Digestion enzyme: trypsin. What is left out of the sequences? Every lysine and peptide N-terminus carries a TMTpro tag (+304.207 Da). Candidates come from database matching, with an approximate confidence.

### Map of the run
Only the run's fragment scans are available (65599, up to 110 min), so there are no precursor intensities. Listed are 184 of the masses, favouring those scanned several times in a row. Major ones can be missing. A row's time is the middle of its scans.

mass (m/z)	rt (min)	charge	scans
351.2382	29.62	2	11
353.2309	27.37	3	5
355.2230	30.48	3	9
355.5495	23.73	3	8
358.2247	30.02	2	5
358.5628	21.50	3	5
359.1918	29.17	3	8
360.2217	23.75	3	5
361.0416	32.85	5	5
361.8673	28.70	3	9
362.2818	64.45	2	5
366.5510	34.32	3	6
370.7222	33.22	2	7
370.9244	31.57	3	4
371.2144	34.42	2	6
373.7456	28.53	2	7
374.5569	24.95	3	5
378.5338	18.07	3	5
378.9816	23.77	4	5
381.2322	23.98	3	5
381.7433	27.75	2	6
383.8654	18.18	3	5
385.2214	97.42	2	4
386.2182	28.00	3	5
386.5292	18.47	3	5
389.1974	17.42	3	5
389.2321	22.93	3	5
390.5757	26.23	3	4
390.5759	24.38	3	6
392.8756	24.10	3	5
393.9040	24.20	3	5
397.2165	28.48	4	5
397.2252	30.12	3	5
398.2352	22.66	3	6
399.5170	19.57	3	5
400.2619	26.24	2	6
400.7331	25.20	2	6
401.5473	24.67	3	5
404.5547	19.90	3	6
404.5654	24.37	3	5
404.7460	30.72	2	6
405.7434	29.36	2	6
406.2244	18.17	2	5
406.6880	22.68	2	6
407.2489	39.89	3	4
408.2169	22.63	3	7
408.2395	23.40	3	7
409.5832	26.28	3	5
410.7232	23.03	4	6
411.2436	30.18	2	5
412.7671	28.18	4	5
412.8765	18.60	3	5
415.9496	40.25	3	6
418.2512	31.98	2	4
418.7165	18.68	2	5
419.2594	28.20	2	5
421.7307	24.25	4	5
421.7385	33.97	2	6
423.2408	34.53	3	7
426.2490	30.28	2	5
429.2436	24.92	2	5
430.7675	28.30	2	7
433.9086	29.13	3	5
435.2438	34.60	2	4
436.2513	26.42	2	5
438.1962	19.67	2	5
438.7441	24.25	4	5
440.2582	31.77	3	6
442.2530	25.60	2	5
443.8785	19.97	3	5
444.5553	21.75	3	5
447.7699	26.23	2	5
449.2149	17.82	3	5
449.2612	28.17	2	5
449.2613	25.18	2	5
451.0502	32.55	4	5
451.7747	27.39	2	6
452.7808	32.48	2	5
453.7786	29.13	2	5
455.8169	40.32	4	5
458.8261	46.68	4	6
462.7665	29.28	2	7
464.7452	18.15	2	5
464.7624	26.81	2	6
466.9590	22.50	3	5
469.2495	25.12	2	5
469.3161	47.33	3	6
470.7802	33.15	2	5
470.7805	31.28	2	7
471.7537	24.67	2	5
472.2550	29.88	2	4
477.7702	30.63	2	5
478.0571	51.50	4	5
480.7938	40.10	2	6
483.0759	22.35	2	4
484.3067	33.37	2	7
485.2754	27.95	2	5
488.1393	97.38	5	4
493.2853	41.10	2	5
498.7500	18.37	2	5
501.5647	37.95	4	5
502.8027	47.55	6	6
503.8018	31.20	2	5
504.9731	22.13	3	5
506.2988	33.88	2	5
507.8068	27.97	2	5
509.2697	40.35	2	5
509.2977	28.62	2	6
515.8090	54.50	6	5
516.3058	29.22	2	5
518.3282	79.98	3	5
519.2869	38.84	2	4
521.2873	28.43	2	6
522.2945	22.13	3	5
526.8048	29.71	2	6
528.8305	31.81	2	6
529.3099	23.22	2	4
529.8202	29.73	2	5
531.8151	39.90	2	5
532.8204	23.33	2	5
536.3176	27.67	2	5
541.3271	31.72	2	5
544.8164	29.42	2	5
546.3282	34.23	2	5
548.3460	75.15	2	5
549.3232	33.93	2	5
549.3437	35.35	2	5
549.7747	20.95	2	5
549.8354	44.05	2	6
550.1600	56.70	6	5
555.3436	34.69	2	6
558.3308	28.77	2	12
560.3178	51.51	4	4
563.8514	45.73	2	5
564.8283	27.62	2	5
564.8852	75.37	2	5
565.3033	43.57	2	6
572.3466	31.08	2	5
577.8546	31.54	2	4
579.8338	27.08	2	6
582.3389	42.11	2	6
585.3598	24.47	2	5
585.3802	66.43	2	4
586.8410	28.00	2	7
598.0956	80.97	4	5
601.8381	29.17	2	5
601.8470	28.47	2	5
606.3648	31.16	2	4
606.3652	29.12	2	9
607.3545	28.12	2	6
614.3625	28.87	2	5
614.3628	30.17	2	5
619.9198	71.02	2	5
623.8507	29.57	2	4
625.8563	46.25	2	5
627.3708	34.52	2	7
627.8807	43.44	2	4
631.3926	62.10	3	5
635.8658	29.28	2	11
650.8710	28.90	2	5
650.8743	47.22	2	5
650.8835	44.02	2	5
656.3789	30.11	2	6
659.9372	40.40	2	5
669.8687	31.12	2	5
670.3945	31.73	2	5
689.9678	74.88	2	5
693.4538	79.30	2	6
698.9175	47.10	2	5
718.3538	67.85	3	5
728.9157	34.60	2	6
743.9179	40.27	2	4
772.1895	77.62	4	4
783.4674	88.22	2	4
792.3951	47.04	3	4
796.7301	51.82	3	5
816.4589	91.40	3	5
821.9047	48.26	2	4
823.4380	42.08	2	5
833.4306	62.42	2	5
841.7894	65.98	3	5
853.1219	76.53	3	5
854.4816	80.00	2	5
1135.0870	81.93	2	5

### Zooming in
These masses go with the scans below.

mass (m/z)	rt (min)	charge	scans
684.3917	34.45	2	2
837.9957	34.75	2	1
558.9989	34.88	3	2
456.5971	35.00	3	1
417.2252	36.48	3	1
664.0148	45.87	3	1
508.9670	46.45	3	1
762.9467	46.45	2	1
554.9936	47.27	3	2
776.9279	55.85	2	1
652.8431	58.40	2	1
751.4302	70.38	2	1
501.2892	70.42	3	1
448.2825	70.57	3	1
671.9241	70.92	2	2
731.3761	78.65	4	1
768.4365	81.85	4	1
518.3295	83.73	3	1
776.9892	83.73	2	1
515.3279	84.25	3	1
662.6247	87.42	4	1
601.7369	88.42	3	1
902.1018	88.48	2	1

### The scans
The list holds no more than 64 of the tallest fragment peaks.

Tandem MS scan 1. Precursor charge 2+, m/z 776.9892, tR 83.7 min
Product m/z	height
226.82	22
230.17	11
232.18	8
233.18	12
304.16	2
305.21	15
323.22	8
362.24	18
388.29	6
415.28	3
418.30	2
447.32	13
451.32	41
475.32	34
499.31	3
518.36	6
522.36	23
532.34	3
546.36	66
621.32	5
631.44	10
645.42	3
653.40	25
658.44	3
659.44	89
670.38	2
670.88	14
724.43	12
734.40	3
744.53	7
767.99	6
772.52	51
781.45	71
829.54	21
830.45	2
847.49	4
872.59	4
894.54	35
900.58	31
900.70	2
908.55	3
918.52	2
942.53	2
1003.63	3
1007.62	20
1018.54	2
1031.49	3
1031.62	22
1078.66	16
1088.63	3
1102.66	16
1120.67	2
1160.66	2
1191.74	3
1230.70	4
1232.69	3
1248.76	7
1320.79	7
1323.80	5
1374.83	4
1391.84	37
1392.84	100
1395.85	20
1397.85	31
Fragment assignments: cleaved tag (305.21), b(1) (362.24), a(2) (447.32), y(1) (451.32), b(2) (475.32), a(3) (518.36), y(2) (522.36), b(3) (546.36), a(4) (631.44), y(3) (653.40), b(4) (659.44), y(4) (724.43), a(5) (744.53), precursor-H2O++ (767.99), b(5) (772.52), y(5) (781.45), b(6) (829.54), a(7) (872.59), y(6) (894.54), b(7) (900.58), a(8) (1003.63), y(7) (1007.62), b(8) (1031.62), y(8) (1078.66), b(9) (1102.66), y(9) (1191.74)
Candidate peptides:
1. GLALIGAMAK - 0.99

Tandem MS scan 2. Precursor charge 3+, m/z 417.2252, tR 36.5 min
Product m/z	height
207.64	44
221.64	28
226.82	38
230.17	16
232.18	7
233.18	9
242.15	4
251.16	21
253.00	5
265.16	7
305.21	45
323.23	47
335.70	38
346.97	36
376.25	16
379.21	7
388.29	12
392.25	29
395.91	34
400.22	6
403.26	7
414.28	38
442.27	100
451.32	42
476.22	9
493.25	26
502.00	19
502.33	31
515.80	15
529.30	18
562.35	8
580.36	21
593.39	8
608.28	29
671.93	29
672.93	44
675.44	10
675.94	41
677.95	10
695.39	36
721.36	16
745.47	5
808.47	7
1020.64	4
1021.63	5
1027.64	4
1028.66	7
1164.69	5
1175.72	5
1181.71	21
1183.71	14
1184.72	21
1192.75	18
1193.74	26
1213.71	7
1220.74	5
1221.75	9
Fragment assignments: b(2)++ (265.16), cleaved tag (305.21), y(3) (379.21), b(1) (392.25), y(4)-NH3 (476.22), y(4) (493.25), b(2) (529.30), y(5) (608.28), y(6) (721.36)
Candidate peptides:
1. SHLDNGFR - 0.90

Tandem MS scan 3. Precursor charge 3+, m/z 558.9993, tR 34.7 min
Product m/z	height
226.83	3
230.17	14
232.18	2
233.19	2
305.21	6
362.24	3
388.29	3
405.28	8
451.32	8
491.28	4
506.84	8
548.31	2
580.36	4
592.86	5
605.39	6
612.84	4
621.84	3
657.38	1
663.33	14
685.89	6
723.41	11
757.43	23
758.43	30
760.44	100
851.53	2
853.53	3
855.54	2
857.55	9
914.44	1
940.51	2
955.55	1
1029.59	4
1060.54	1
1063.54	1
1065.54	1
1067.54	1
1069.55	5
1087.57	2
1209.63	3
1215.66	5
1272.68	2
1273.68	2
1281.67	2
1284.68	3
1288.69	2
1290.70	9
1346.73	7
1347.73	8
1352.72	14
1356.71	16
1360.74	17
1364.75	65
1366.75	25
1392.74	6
Fragment assignments: cleaved tag (305.21), b(1) (362.24), y(1) (451.32), b(2) (491.28), y(3)++ (506.84), y(2) (580.36), y(5)++ (592.86), b(6)++ (612.84), y(6)++ (657.38), b(4) (663.33)
Candidate peptides:
1. GEGDKEK - 0.90

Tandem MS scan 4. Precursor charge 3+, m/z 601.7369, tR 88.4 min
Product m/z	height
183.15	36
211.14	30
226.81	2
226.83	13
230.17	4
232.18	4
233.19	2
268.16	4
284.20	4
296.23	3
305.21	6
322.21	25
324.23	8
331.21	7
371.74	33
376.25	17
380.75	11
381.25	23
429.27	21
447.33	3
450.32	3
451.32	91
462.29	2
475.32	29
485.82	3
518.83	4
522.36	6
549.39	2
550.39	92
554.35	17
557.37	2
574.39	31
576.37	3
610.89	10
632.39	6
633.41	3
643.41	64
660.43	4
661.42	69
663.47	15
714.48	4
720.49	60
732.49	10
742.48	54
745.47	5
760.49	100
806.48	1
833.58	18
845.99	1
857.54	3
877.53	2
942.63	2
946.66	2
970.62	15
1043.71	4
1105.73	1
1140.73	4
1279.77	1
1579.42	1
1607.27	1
Fragment assignments: int PI-CO (183.15), int PI (211.14), int IIG (284.20), cleaved tag (305.21), int PII (324.23), b(1) (376.25), int PIIG (381.25), a(2) (447.33), y(1) (451.32), b(2) (475.32), y(7)++ (522.36), y(2) (550.39), b(3) (574.39), b(4)-H2O (643.41), b(4) (661.42), y(3) (663.47), y(11)++ (714.48), y(4) (720.49), a(5) (732.49), b(5)-H2O (742.48), b(5) (760.49), y(5) (833.58), b(6) (857.54), a(7) (942.63), y(6) (946.66), b(7) (970.62), y(7) (1043.71), b(9) (1140.73)
Candidate peptides:
1. AVVSVPIIGIVK - 0.99

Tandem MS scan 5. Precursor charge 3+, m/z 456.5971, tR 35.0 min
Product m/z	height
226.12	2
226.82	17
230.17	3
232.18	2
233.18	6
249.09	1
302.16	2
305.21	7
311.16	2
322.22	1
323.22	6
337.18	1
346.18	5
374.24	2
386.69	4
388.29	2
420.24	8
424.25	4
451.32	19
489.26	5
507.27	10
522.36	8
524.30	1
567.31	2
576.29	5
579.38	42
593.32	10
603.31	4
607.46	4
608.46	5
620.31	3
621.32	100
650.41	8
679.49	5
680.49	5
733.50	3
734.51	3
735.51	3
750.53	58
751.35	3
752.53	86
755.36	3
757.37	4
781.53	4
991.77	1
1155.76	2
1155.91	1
Fragment assignments: int PAG (226.12), cleaved tag (305.21), y(5)++ (374.24), b(1) (420.24), y(1) (451.32), b(2)-H2O (489.26), b(2) (507.27), y(2) (522.36), y(3) (579.38), a(3) (593.32), b(3)-H2O (603.31), b(3) (621.32), y(4) (650.41)
Candidate peptides:
1. DSNPAGAK - 0.99

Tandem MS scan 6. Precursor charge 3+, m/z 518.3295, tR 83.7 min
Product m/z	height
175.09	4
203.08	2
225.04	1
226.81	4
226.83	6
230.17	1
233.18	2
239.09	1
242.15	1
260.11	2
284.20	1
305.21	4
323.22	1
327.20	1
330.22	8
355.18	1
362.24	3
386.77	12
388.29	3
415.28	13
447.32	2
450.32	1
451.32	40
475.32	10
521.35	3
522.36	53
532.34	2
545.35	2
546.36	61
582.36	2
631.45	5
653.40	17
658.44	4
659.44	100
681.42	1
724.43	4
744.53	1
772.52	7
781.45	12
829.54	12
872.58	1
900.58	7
Same neutral mass as scan 1, in a different charge state and at about the same time. Recurring here: that scan's b(5), b(6), b(7), y(1), y(2), y(3), y(4) and y(5).
Fragment assignments: int AM-CO (175.09), int AM (203.08), int IGA (242.15), int GAM (260.11), int LIG (284.20), cleaved tag (305.21), y(3)++ (327.20), b(1) (362.24), a(2) (447.32), y(1) (451.32), b(2) (475.32), y(2) (522.36), b(3) (546.36), a(4) (631.45), y(3) (653.40), b(4) (659.44), y(4) (724.43), a(5) (744.53), b(5) (772.52), y(5) (781.45), b(6) (829.54), a(7) (872.58), b(7) (900.58)
Candidate peptides:
1. GLALIGAMAK - 0.99

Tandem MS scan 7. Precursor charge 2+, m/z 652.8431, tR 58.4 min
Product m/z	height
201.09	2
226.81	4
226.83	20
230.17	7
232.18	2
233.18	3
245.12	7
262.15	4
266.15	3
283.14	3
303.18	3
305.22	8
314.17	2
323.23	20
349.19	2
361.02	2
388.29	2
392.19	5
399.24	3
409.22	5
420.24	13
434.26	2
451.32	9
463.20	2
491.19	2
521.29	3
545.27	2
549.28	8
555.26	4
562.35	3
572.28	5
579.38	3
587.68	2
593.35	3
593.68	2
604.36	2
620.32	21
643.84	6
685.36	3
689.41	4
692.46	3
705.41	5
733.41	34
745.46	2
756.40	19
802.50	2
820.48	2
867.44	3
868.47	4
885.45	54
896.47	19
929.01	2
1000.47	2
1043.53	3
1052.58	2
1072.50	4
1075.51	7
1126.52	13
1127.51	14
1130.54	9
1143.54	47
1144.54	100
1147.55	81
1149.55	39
Fragment assignments: y(2)-NH3 (245.12), y(2) (262.15), cleaved tag (305.22), int EAL (314.17), y(3)-NH3 (392.19), y(3) (409.22), b(1) (420.24), a(2) (521.29), b(2) (549.28), y(4)-NH3 (555.26), y(4) (572.28), b(3) (620.32), precursor-H2O++ (643.84), y(5) (685.36), a(4) (705.41), b(4) (733.41), y(6) (756.40), y(7)-H2O (867.44), a(5) (868.47), y(7) (885.45), b(5) (896.47), b(6) (1043.53)
Candidate peptides:
1. DEALYFSR - 0.99

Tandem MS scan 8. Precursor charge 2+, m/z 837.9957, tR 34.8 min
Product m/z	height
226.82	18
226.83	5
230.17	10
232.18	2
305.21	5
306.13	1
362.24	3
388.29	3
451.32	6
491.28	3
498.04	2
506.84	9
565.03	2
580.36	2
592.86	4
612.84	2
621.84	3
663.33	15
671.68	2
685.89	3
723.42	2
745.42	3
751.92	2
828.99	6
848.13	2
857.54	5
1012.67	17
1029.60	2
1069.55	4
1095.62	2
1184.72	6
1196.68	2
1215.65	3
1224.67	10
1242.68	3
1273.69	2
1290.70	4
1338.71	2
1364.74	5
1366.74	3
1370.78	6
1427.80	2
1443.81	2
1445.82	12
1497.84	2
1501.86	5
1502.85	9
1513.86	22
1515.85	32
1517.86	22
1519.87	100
The same neutral mass as scan 3, at another charge and at about the same time. Recurring here: that scan's b(1), b(2), b(4), b(6)++, y(1), y(2) and y(5)++.
Fragment assignments: cleaved tag (305.21), b(1) (362.24), y(1) (451.32), b(2) (491.28), y(2) (580.36), y(5)++ (592.86), b(6)++ (612.84), b(4) (663.33), precursor-H2O++ (828.99), y(3) (1012.67), y(5) (1184.72), a(6) (1196.68), b(6) (1224.67)
Candidate peptides:
1. GEGDKEK - 0.95

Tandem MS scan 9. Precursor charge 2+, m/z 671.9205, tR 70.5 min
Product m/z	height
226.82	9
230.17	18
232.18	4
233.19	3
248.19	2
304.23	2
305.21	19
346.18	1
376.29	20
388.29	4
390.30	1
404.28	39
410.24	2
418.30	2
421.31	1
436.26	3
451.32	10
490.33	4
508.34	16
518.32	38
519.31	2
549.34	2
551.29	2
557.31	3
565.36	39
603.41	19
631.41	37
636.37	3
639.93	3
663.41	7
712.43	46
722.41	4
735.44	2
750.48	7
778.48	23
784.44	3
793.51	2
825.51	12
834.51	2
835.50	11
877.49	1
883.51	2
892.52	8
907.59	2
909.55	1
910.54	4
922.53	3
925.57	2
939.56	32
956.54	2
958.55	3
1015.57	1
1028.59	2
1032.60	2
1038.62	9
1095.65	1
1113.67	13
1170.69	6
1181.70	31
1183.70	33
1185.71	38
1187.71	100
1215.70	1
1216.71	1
Fragment assignments: cleaved tag (305.21), a(1) (376.29), b(1) (404.28), y(1) (451.32), a(2) (490.33), y(2) (508.34), b(2) (518.32), y(3) (565.36), a(3) (603.41), b(3) (631.41), precursor-NH3++ (663.41), y(4) (712.43), a(4) (750.48), b(4) (778.48), y(5) (825.51), b(5) (835.50), b(6) (892.52), y(6)-NH3 (922.53), y(6) (939.56)
Candidate peptides:
1. VNIFGGK - 0.99

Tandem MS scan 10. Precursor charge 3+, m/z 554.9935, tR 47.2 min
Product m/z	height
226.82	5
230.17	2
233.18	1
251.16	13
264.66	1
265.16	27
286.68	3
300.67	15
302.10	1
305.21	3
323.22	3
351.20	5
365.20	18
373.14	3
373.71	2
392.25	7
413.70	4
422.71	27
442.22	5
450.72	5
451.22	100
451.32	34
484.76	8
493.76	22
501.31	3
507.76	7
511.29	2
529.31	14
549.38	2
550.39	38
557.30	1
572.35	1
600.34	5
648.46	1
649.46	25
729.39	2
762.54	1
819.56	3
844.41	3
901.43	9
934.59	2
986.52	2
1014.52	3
Fragment assignments: b(2)++ (265.16), b(3)++ (300.67), int EDG (302.10), cleaved tag (305.21), b(4)++ (365.20), int AEDG (373.14), b(1) (392.25), b(5)-H2O++ (413.70), b(5)++ (422.71), b(6)-H2O++ (442.22), b(6)++ (451.22), y(1) (451.32), a(2) (501.31), b(7)++ (507.76), b(2)-H2O (511.29), b(2) (529.31), y(2) (550.39), b(8)++ (557.30), a(3) (572.35), b(3) (600.34), y(3) (649.46), b(4) (729.39), y(4) (762.54), y(5) (819.56), b(5) (844.41), b(6) (901.43), y(6) (934.59), a(7) (986.52), b(7) (1014.52)
Candidate peptides:
1. SHAEDGIVVK - 0.99

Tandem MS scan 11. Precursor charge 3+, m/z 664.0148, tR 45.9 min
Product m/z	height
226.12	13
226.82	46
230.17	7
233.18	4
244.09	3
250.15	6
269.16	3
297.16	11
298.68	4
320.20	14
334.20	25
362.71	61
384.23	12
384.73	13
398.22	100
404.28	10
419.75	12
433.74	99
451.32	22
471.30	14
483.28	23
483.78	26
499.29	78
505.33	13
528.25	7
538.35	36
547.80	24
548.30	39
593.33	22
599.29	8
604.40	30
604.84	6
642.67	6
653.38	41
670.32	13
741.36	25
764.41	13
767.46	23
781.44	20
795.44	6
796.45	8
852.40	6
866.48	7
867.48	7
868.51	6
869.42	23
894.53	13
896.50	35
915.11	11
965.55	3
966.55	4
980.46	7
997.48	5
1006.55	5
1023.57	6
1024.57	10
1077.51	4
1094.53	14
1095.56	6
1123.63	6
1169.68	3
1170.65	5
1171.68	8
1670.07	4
Fragment assignments: b(1) (404.28), b(2) (505.33), y(4) (528.25), y(5) (599.29), b(3) (604.40), y(6) (670.32), y(7) (741.36), b(4) (767.46), y(8)-NH3 (852.40), a(5) (868.51), y(8) (869.42), b(5) (896.50), y(9)-NH3 (980.46), y(9) (997.48), y(10)-NH3 (1077.51), y(10) (1094.53)
Candidate peptides:
1. VTVYEPQQAAAHSER - 0.99
Apparently also in the isolation window: GHPAGAAVELQDSK/3 at m/z 663.37, with y(1) (451.32), b(2) (499.29), y(2) (538.35), y(3) (653.38), y(4) (781.44), b(6) (795.44), b(7) (866.48), y(5) (894.53), b(8) (965.55), y(6) (1023.57)

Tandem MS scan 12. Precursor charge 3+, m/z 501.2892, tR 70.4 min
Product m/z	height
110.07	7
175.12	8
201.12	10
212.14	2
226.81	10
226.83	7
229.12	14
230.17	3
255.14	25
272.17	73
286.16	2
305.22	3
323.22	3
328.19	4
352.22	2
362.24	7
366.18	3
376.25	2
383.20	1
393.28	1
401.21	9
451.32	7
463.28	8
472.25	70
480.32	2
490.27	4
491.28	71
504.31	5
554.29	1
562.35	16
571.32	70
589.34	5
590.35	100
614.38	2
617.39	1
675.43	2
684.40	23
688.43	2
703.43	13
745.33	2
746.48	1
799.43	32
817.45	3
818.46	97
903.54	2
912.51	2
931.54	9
Fragment assignments: y(1) (175.12), int EV-CO (201.12), int EV (229.12), y(2)-NH3 (255.14), y(2) (272.17), y(5)++ (286.16), cleaved tag (305.22), int VLD (328.19), b(1) (362.24), y(3)-H2O (383.20), y(3) (401.21), a(2) (463.28), y(4) (472.25), b(2) (491.28), y(5)-NH3 (554.29), a(3) (562.35), y(5) (571.32), b(3) (590.35), a(4) (675.43), y(6) (684.40), b(4) (703.43), y(7) (799.43), b(5) (818.46), a(6) (903.54), y(8) (912.51), b(6) (931.54)
Candidate peptides:
1. GEVLDIVAEPR - 0.99

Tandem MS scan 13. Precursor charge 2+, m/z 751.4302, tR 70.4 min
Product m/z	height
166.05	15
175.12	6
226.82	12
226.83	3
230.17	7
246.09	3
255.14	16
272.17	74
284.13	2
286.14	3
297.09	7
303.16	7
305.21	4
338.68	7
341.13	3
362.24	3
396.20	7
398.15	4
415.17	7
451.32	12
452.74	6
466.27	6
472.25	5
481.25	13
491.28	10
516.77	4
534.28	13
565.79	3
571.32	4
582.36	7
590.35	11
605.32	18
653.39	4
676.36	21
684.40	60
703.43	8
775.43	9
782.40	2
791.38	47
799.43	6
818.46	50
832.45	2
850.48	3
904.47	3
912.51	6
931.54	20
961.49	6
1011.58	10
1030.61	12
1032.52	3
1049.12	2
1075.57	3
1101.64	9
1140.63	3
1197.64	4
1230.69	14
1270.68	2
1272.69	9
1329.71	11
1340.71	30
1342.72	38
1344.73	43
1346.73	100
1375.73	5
Same neutral mass as scan 12, in a different charge state and at about the same time. Shared peaks include scan 12's b(6), y(1), y(2), y(4), y(5), y(6), y(7) and y(8).
Fragment assignments: y(1) (175.12), y(2)-NH3 (255.14), y(2) (272.17), cleaved tag (305.21), b(1) (362.24), y(4) (472.25), b(2) (491.28), y(5) (571.32), b(3) (590.35), y(6) (684.40), b(4) (703.43), y(7)-NH3 (782.40), y(7) (799.43), b(5) (818.46), y(8) (912.51), b(6) (931.54), y(9) (1011.58), b(7) (1030.61), b(8) (1101.64), y(10) (1140.63), b(9) (1230.69)
Candidate peptides:
1. GEVLDIVAEPR - 0.99
Apparently also in the isolation window: NDAADLGAAGGMGGMGGMGGMM[Oxidation]/3 at m/z 750.32, with y(1) (166.05), y(2) (297.09), b(2) (534.28), b(3) (605.32), b(4) (676.36), b(5) (791.38), b(6) (904.47), b(7) (961.49), b(8) (1032.52)

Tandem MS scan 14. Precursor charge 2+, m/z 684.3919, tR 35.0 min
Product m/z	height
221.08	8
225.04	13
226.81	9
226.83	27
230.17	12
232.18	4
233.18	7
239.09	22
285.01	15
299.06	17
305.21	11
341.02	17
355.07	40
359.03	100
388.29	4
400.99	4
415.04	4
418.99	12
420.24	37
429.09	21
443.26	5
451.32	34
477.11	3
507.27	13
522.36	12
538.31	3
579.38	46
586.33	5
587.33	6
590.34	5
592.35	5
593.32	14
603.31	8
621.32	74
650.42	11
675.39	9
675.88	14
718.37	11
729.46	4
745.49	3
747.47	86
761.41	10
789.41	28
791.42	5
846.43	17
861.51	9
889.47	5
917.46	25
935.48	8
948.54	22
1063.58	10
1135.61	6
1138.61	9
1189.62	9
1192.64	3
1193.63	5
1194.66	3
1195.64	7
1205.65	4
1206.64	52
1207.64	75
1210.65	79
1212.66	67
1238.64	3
The same neutral mass as scan 5, in a different charge state and at about the same time. The peaks in common include scan 5's b(1), b(2), b(3), y(1), y(2), y(3) and y(4).
Fragment assignments: cleaved tag (305.21), b(1) (420.24), y(1) (451.32), b(2) (507.27), y(2) (522.36), y(3) (579.38), a(3) (593.32), b(3)-H2O (603.31), b(3) (621.32), y(4) (650.42), precursor-H2O++ (675.39), precursor-NH3++ (675.88), b(4) (718.37), y(5) (747.47), a(5) (761.41), b(5) (789.41), b(6) (846.43), y(6) (861.51), a(7) (889.47), b(7) (917.46), y(7) (948.54)
Candidate peptides:
1. DSNPAGAK - 0.99

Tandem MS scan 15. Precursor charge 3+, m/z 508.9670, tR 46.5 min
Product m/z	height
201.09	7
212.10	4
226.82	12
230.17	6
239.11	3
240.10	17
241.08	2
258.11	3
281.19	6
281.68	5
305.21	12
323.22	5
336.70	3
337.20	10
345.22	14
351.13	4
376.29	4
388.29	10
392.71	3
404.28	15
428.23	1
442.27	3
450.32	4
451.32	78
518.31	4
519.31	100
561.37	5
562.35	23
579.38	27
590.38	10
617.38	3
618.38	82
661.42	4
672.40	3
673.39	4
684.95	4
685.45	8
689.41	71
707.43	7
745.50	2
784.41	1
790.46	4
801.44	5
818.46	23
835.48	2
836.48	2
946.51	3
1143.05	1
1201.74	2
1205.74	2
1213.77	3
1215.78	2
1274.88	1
Fragment assignments: int AE (201.09), int EQ-H2O (240.10), int EQ (258.11), y(2)-NH3++ (281.68), cleaved tag (305.21), a(1) (376.29), b(1) (404.28), y(1) (451.32), b(2) (519.31), y(2)-H2O (561.37), y(2)-NH3 (562.35), y(2) (579.38), a(3) (590.38), b(3) (618.38), a(4) (661.42), b(4) (689.41), y(3) (707.43), a(5) (790.46), b(5) (818.46), y(4) (836.48), b(6) (946.51)
Candidate peptides:
1. VDVAEQQK - 0.99

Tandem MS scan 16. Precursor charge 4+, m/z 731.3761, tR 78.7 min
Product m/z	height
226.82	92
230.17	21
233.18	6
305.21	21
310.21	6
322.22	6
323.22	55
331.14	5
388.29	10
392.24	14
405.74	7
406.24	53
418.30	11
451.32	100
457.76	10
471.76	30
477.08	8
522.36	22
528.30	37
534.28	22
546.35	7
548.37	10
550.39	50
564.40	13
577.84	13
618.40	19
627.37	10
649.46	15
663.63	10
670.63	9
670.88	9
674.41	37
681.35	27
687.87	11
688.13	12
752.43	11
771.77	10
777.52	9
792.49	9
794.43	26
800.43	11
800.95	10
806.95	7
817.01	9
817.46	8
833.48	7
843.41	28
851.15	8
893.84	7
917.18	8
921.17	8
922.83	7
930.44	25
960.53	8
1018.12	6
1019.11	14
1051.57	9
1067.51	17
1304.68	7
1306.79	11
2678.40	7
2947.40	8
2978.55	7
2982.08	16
Fragment assignments: cleaved tag (305.21), int AMGA (331.14), b(5)++ (406.24), b(1) (418.30), b(6)++ (471.76), b(7)++ (528.30), b(3) (546.35), b(8)++ (577.84), b(9)++ (627.37), b(10)++ (670.88), b(4) (674.41), b(13)++ (800.43), y(6) (843.41), y(7) (930.44), y(8) (1067.51)
Candidate peptides:
1. LGAQHMLVVSAMGANAHSPFFYNR - 0.99

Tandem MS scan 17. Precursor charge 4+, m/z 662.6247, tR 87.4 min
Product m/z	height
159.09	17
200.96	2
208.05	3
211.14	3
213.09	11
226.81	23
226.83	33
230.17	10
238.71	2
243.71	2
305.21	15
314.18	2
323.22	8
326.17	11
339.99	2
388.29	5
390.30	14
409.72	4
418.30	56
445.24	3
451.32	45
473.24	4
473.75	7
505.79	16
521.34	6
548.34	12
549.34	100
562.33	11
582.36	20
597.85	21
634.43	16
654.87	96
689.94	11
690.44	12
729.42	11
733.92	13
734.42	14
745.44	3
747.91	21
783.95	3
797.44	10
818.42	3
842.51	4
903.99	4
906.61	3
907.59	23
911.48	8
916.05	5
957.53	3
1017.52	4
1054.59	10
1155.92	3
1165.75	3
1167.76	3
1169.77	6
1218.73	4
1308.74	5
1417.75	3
Fragment assignments: imm. W (159.09), cleaved tag (305.21), int PDL (326.17), y(1) (451.32), b(6)++ (505.79), b(7)++ (562.33), y(2) (582.36), b(8)++ (597.85), b(9)++ (654.87), y(3) (729.42), b(10)++ (747.91), b(11)++ (797.44), y(4) (842.51), y(5) (957.53), y(6) (1054.59), b(9) (1308.74)
Candidate peptides:
1. RAHNLNLANWVPDLFMK - 0.99

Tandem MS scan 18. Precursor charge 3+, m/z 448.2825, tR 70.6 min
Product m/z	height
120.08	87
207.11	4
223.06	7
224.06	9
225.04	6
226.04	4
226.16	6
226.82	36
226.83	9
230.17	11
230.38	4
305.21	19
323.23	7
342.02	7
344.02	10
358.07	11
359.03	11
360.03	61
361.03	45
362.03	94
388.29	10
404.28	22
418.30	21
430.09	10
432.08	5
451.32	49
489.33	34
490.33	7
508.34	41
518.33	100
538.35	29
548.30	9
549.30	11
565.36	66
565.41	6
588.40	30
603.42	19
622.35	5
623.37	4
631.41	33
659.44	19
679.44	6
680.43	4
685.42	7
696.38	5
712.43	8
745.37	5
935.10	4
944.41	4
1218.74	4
Same neutral mass as scan 9, in a different charge state and at about the same time. Shared peaks include scan 9's b(1), b(2), b(3), y(1), y(2), y(3) and y(4).
Fragment assignments: imm. F (120.08), y(1)++ (226.16), cleaved tag (305.21), b(1) (404.28), y(1) (451.32), a(2) (490.33), y(2) (508.34), b(2) (518.33), y(3) (565.36), a(3) (603.42), b(3) (631.41), y(4) (712.43)
Candidate peptides:
1. VNIFGGK - 0.98

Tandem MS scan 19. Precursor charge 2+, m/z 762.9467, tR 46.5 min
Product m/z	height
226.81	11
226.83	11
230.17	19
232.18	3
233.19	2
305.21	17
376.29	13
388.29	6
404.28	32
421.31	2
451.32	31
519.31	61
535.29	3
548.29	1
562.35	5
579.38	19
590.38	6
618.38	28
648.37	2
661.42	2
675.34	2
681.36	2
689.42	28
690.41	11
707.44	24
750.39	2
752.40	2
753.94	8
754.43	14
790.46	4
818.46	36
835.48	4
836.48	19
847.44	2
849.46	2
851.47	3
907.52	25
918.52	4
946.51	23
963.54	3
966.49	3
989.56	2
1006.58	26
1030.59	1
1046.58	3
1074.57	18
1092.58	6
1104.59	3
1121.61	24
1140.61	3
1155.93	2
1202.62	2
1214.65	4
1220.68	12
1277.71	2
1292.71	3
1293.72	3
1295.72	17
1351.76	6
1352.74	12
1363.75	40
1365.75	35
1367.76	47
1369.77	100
Same neutral mass as scan 15, at another charge and at about the same time. Recurring here: that scan's b(3), b(4), b(5), b(6), y(1), y(2), y(3) and y(4).
Fragment assignments: cleaved tag (305.21), a(1) (376.29), b(1) (404.28), y(1) (451.32), b(2) (519.31), y(2)-NH3 (562.35), y(2) (579.38), a(3) (590.38), b(3) (618.38), a(4) (661.42), b(4) (689.42), y(3)-NH3 (690.41), y(3) (707.44), precursor-H2O++ (753.94), precursor-NH3++ (754.43), a(5) (790.46), b(5) (818.46), y(4) (836.48), y(5) (907.52), a(6) (918.52), b(6) (946.51), y(6)-NH3 (989.56), y(6) (1006.58), a(7) (1046.58), b(7) (1074.57), y(7)-NH3 (1104.59), y(7) (1121.61)
Candidate peptides:
1. VDVAEQQK - 0.99

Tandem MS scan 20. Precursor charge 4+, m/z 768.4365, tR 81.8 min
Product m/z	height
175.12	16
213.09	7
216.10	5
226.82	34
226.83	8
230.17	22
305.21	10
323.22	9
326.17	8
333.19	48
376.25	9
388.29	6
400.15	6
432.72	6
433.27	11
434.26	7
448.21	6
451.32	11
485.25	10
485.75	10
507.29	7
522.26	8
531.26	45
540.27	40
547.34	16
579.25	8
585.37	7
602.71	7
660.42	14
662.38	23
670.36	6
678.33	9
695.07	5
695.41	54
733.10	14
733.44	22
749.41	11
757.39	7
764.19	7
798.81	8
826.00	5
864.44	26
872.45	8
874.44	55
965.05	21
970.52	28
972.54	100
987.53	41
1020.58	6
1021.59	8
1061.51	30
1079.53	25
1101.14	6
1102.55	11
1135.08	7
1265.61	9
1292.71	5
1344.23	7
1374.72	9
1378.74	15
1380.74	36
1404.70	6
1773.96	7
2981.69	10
Fragment assignments: y(1) (175.12), y(4)-NH3++ (216.10), cleaved tag (305.21), int DIP (326.17), y(3) (333.19), b(1) (376.25), y(4) (448.21), y(9)-NH3++ (485.75), b(2) (507.29), y(5) (579.25), b(8)+++ (602.71), b(3) (670.36), y(6) (678.33), b(10)+++ (695.41), b(11)+++ (733.10), b(11)+++ isotope (733.44), b(4) (757.39), precursor-NH3++++ (764.19), y(8) (874.44), y(9) (987.53), y(10) (1102.55), y(11) (1265.61)
Candidate peptides:
1. AMYSIAKKYDIPVVMDSAR - 0.99

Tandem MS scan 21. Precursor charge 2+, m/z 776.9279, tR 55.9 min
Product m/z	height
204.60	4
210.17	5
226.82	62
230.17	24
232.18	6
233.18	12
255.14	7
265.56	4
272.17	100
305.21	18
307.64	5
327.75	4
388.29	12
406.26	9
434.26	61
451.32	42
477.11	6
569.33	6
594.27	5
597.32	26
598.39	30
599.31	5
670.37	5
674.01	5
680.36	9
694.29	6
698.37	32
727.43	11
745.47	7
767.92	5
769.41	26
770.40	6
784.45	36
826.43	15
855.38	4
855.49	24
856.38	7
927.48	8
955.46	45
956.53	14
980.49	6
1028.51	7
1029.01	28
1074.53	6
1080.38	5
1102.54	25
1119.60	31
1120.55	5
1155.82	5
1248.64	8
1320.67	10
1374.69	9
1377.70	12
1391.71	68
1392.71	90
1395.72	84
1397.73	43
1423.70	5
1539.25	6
Fragment assignments: cleaved tag (305.21), a(1) (406.26), b(1) (434.26), y(1) (451.32), a(2) (569.33), b(2) (597.32), y(2) (598.39), a(3) (670.37), b(3)-H2O (680.36), b(3) (698.37), y(3) (727.43), precursor-H2O++ (767.92), b(4) (769.41), y(4) (784.45), b(5) (826.43), y(5) (855.49), b(6) (955.46), y(6) (956.53), b(7) (1102.54), y(7) (1119.60)
Candidate peptides:
1. EYTAGEFK - 0.99

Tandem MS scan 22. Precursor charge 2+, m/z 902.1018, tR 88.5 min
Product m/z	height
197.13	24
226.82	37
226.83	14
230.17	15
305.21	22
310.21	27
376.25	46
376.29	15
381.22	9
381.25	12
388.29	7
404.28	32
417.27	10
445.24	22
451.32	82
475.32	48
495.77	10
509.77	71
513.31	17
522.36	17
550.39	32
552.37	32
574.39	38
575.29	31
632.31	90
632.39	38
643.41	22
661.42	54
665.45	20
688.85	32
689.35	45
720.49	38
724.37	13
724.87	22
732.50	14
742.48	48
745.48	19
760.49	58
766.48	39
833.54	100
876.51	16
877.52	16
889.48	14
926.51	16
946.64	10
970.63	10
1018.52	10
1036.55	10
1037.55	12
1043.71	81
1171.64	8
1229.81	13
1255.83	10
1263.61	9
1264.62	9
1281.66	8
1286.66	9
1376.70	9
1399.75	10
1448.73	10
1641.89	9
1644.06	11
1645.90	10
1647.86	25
Same neutral mass as scan 4, at another charge and at about the same time. Shared peaks include that scan's b(4), b(5), b(7), y(1), y(2), y(4), y(7) and y(7)++.
Fragment assignments: cleaved tag (305.21), int VPI (310.21), b(1) (376.25), int PIIG (381.25), y(1) (451.32), b(2) (475.32), y(7)++ (522.36), y(2) (550.39), b(3) (574.39), b(4)-H2O (643.41), b(4) (661.42), y(4) (720.49), a(5) (732.50), b(5)-H2O (742.48), b(5) (760.49), b(7) (970.63), y(7) (1043.71), y(9) (1229.81)
Candidate peptides:
1. AVVSVPIIGIVK - 0.99
Apparently also in the isolation window: AHTFQEMNLAPVLLPALTK/3 at m/z 901.52, with b(2) (513.31), y(2) (552.37), y(3) (665.45), y(5) (833.54), b(5) (889.48), b(6) (1018.52), y(9) (1255.83), b(8) (1263.61), b(9) (1376.70)

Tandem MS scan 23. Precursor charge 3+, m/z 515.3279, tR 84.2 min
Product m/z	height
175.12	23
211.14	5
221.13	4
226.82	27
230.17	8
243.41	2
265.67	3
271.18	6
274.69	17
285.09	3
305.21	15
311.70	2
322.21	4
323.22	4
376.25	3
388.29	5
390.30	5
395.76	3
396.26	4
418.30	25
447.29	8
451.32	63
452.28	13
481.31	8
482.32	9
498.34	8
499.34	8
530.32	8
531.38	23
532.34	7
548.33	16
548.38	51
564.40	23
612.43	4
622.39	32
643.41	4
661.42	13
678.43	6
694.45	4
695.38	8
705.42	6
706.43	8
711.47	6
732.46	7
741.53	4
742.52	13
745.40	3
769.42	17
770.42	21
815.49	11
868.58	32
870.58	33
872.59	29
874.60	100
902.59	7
Fragment assignments: cleaved tag (305.21), b(1) (376.25), b(2) (447.29), y(1) (451.32), b(3)-H2O (530.32), b(3) (548.33), y(2) (564.40), b(4)-H2O (643.41), b(4) (661.42), y(3)-NH3 (694.45), y(3) (711.47), b(5) (732.46), b(6)-H2O (815.49)
Candidate peptides:
1. AATLATFLK - 0.99

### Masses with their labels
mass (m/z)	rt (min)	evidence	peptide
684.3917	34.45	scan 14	DSNPAGAK
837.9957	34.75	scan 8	GEGDKEK
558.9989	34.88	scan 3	GEGDKEK
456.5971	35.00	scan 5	DSNPAGAK
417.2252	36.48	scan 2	SHLDNGFR
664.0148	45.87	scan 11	VTVYEPQQAAAHSER
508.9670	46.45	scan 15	VDVAEQQK
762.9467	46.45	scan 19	VDVAEQQK
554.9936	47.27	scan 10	SHAEDGIVVK
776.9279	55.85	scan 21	EYTAGEFK
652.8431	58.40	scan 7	DEALYFSR
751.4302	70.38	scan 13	GEVLDIVAEPR
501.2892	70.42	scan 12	GEVLDIVAEPR
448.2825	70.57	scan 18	VNIFGGK
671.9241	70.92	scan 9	VNIFGGK
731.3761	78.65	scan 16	LGAQHMLVVSAMGANAHSPFFYNR
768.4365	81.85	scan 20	AMYSIAKKYDIPVVMDSAR
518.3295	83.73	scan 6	GLALIGAMAK
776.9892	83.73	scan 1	GLALIGAMAK
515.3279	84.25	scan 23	AATLATFLK
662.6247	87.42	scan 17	RAHNLNLANWVPDLFMK
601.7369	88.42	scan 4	AVVSVPIIGIVK
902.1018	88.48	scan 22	AVVSVPIIGIVK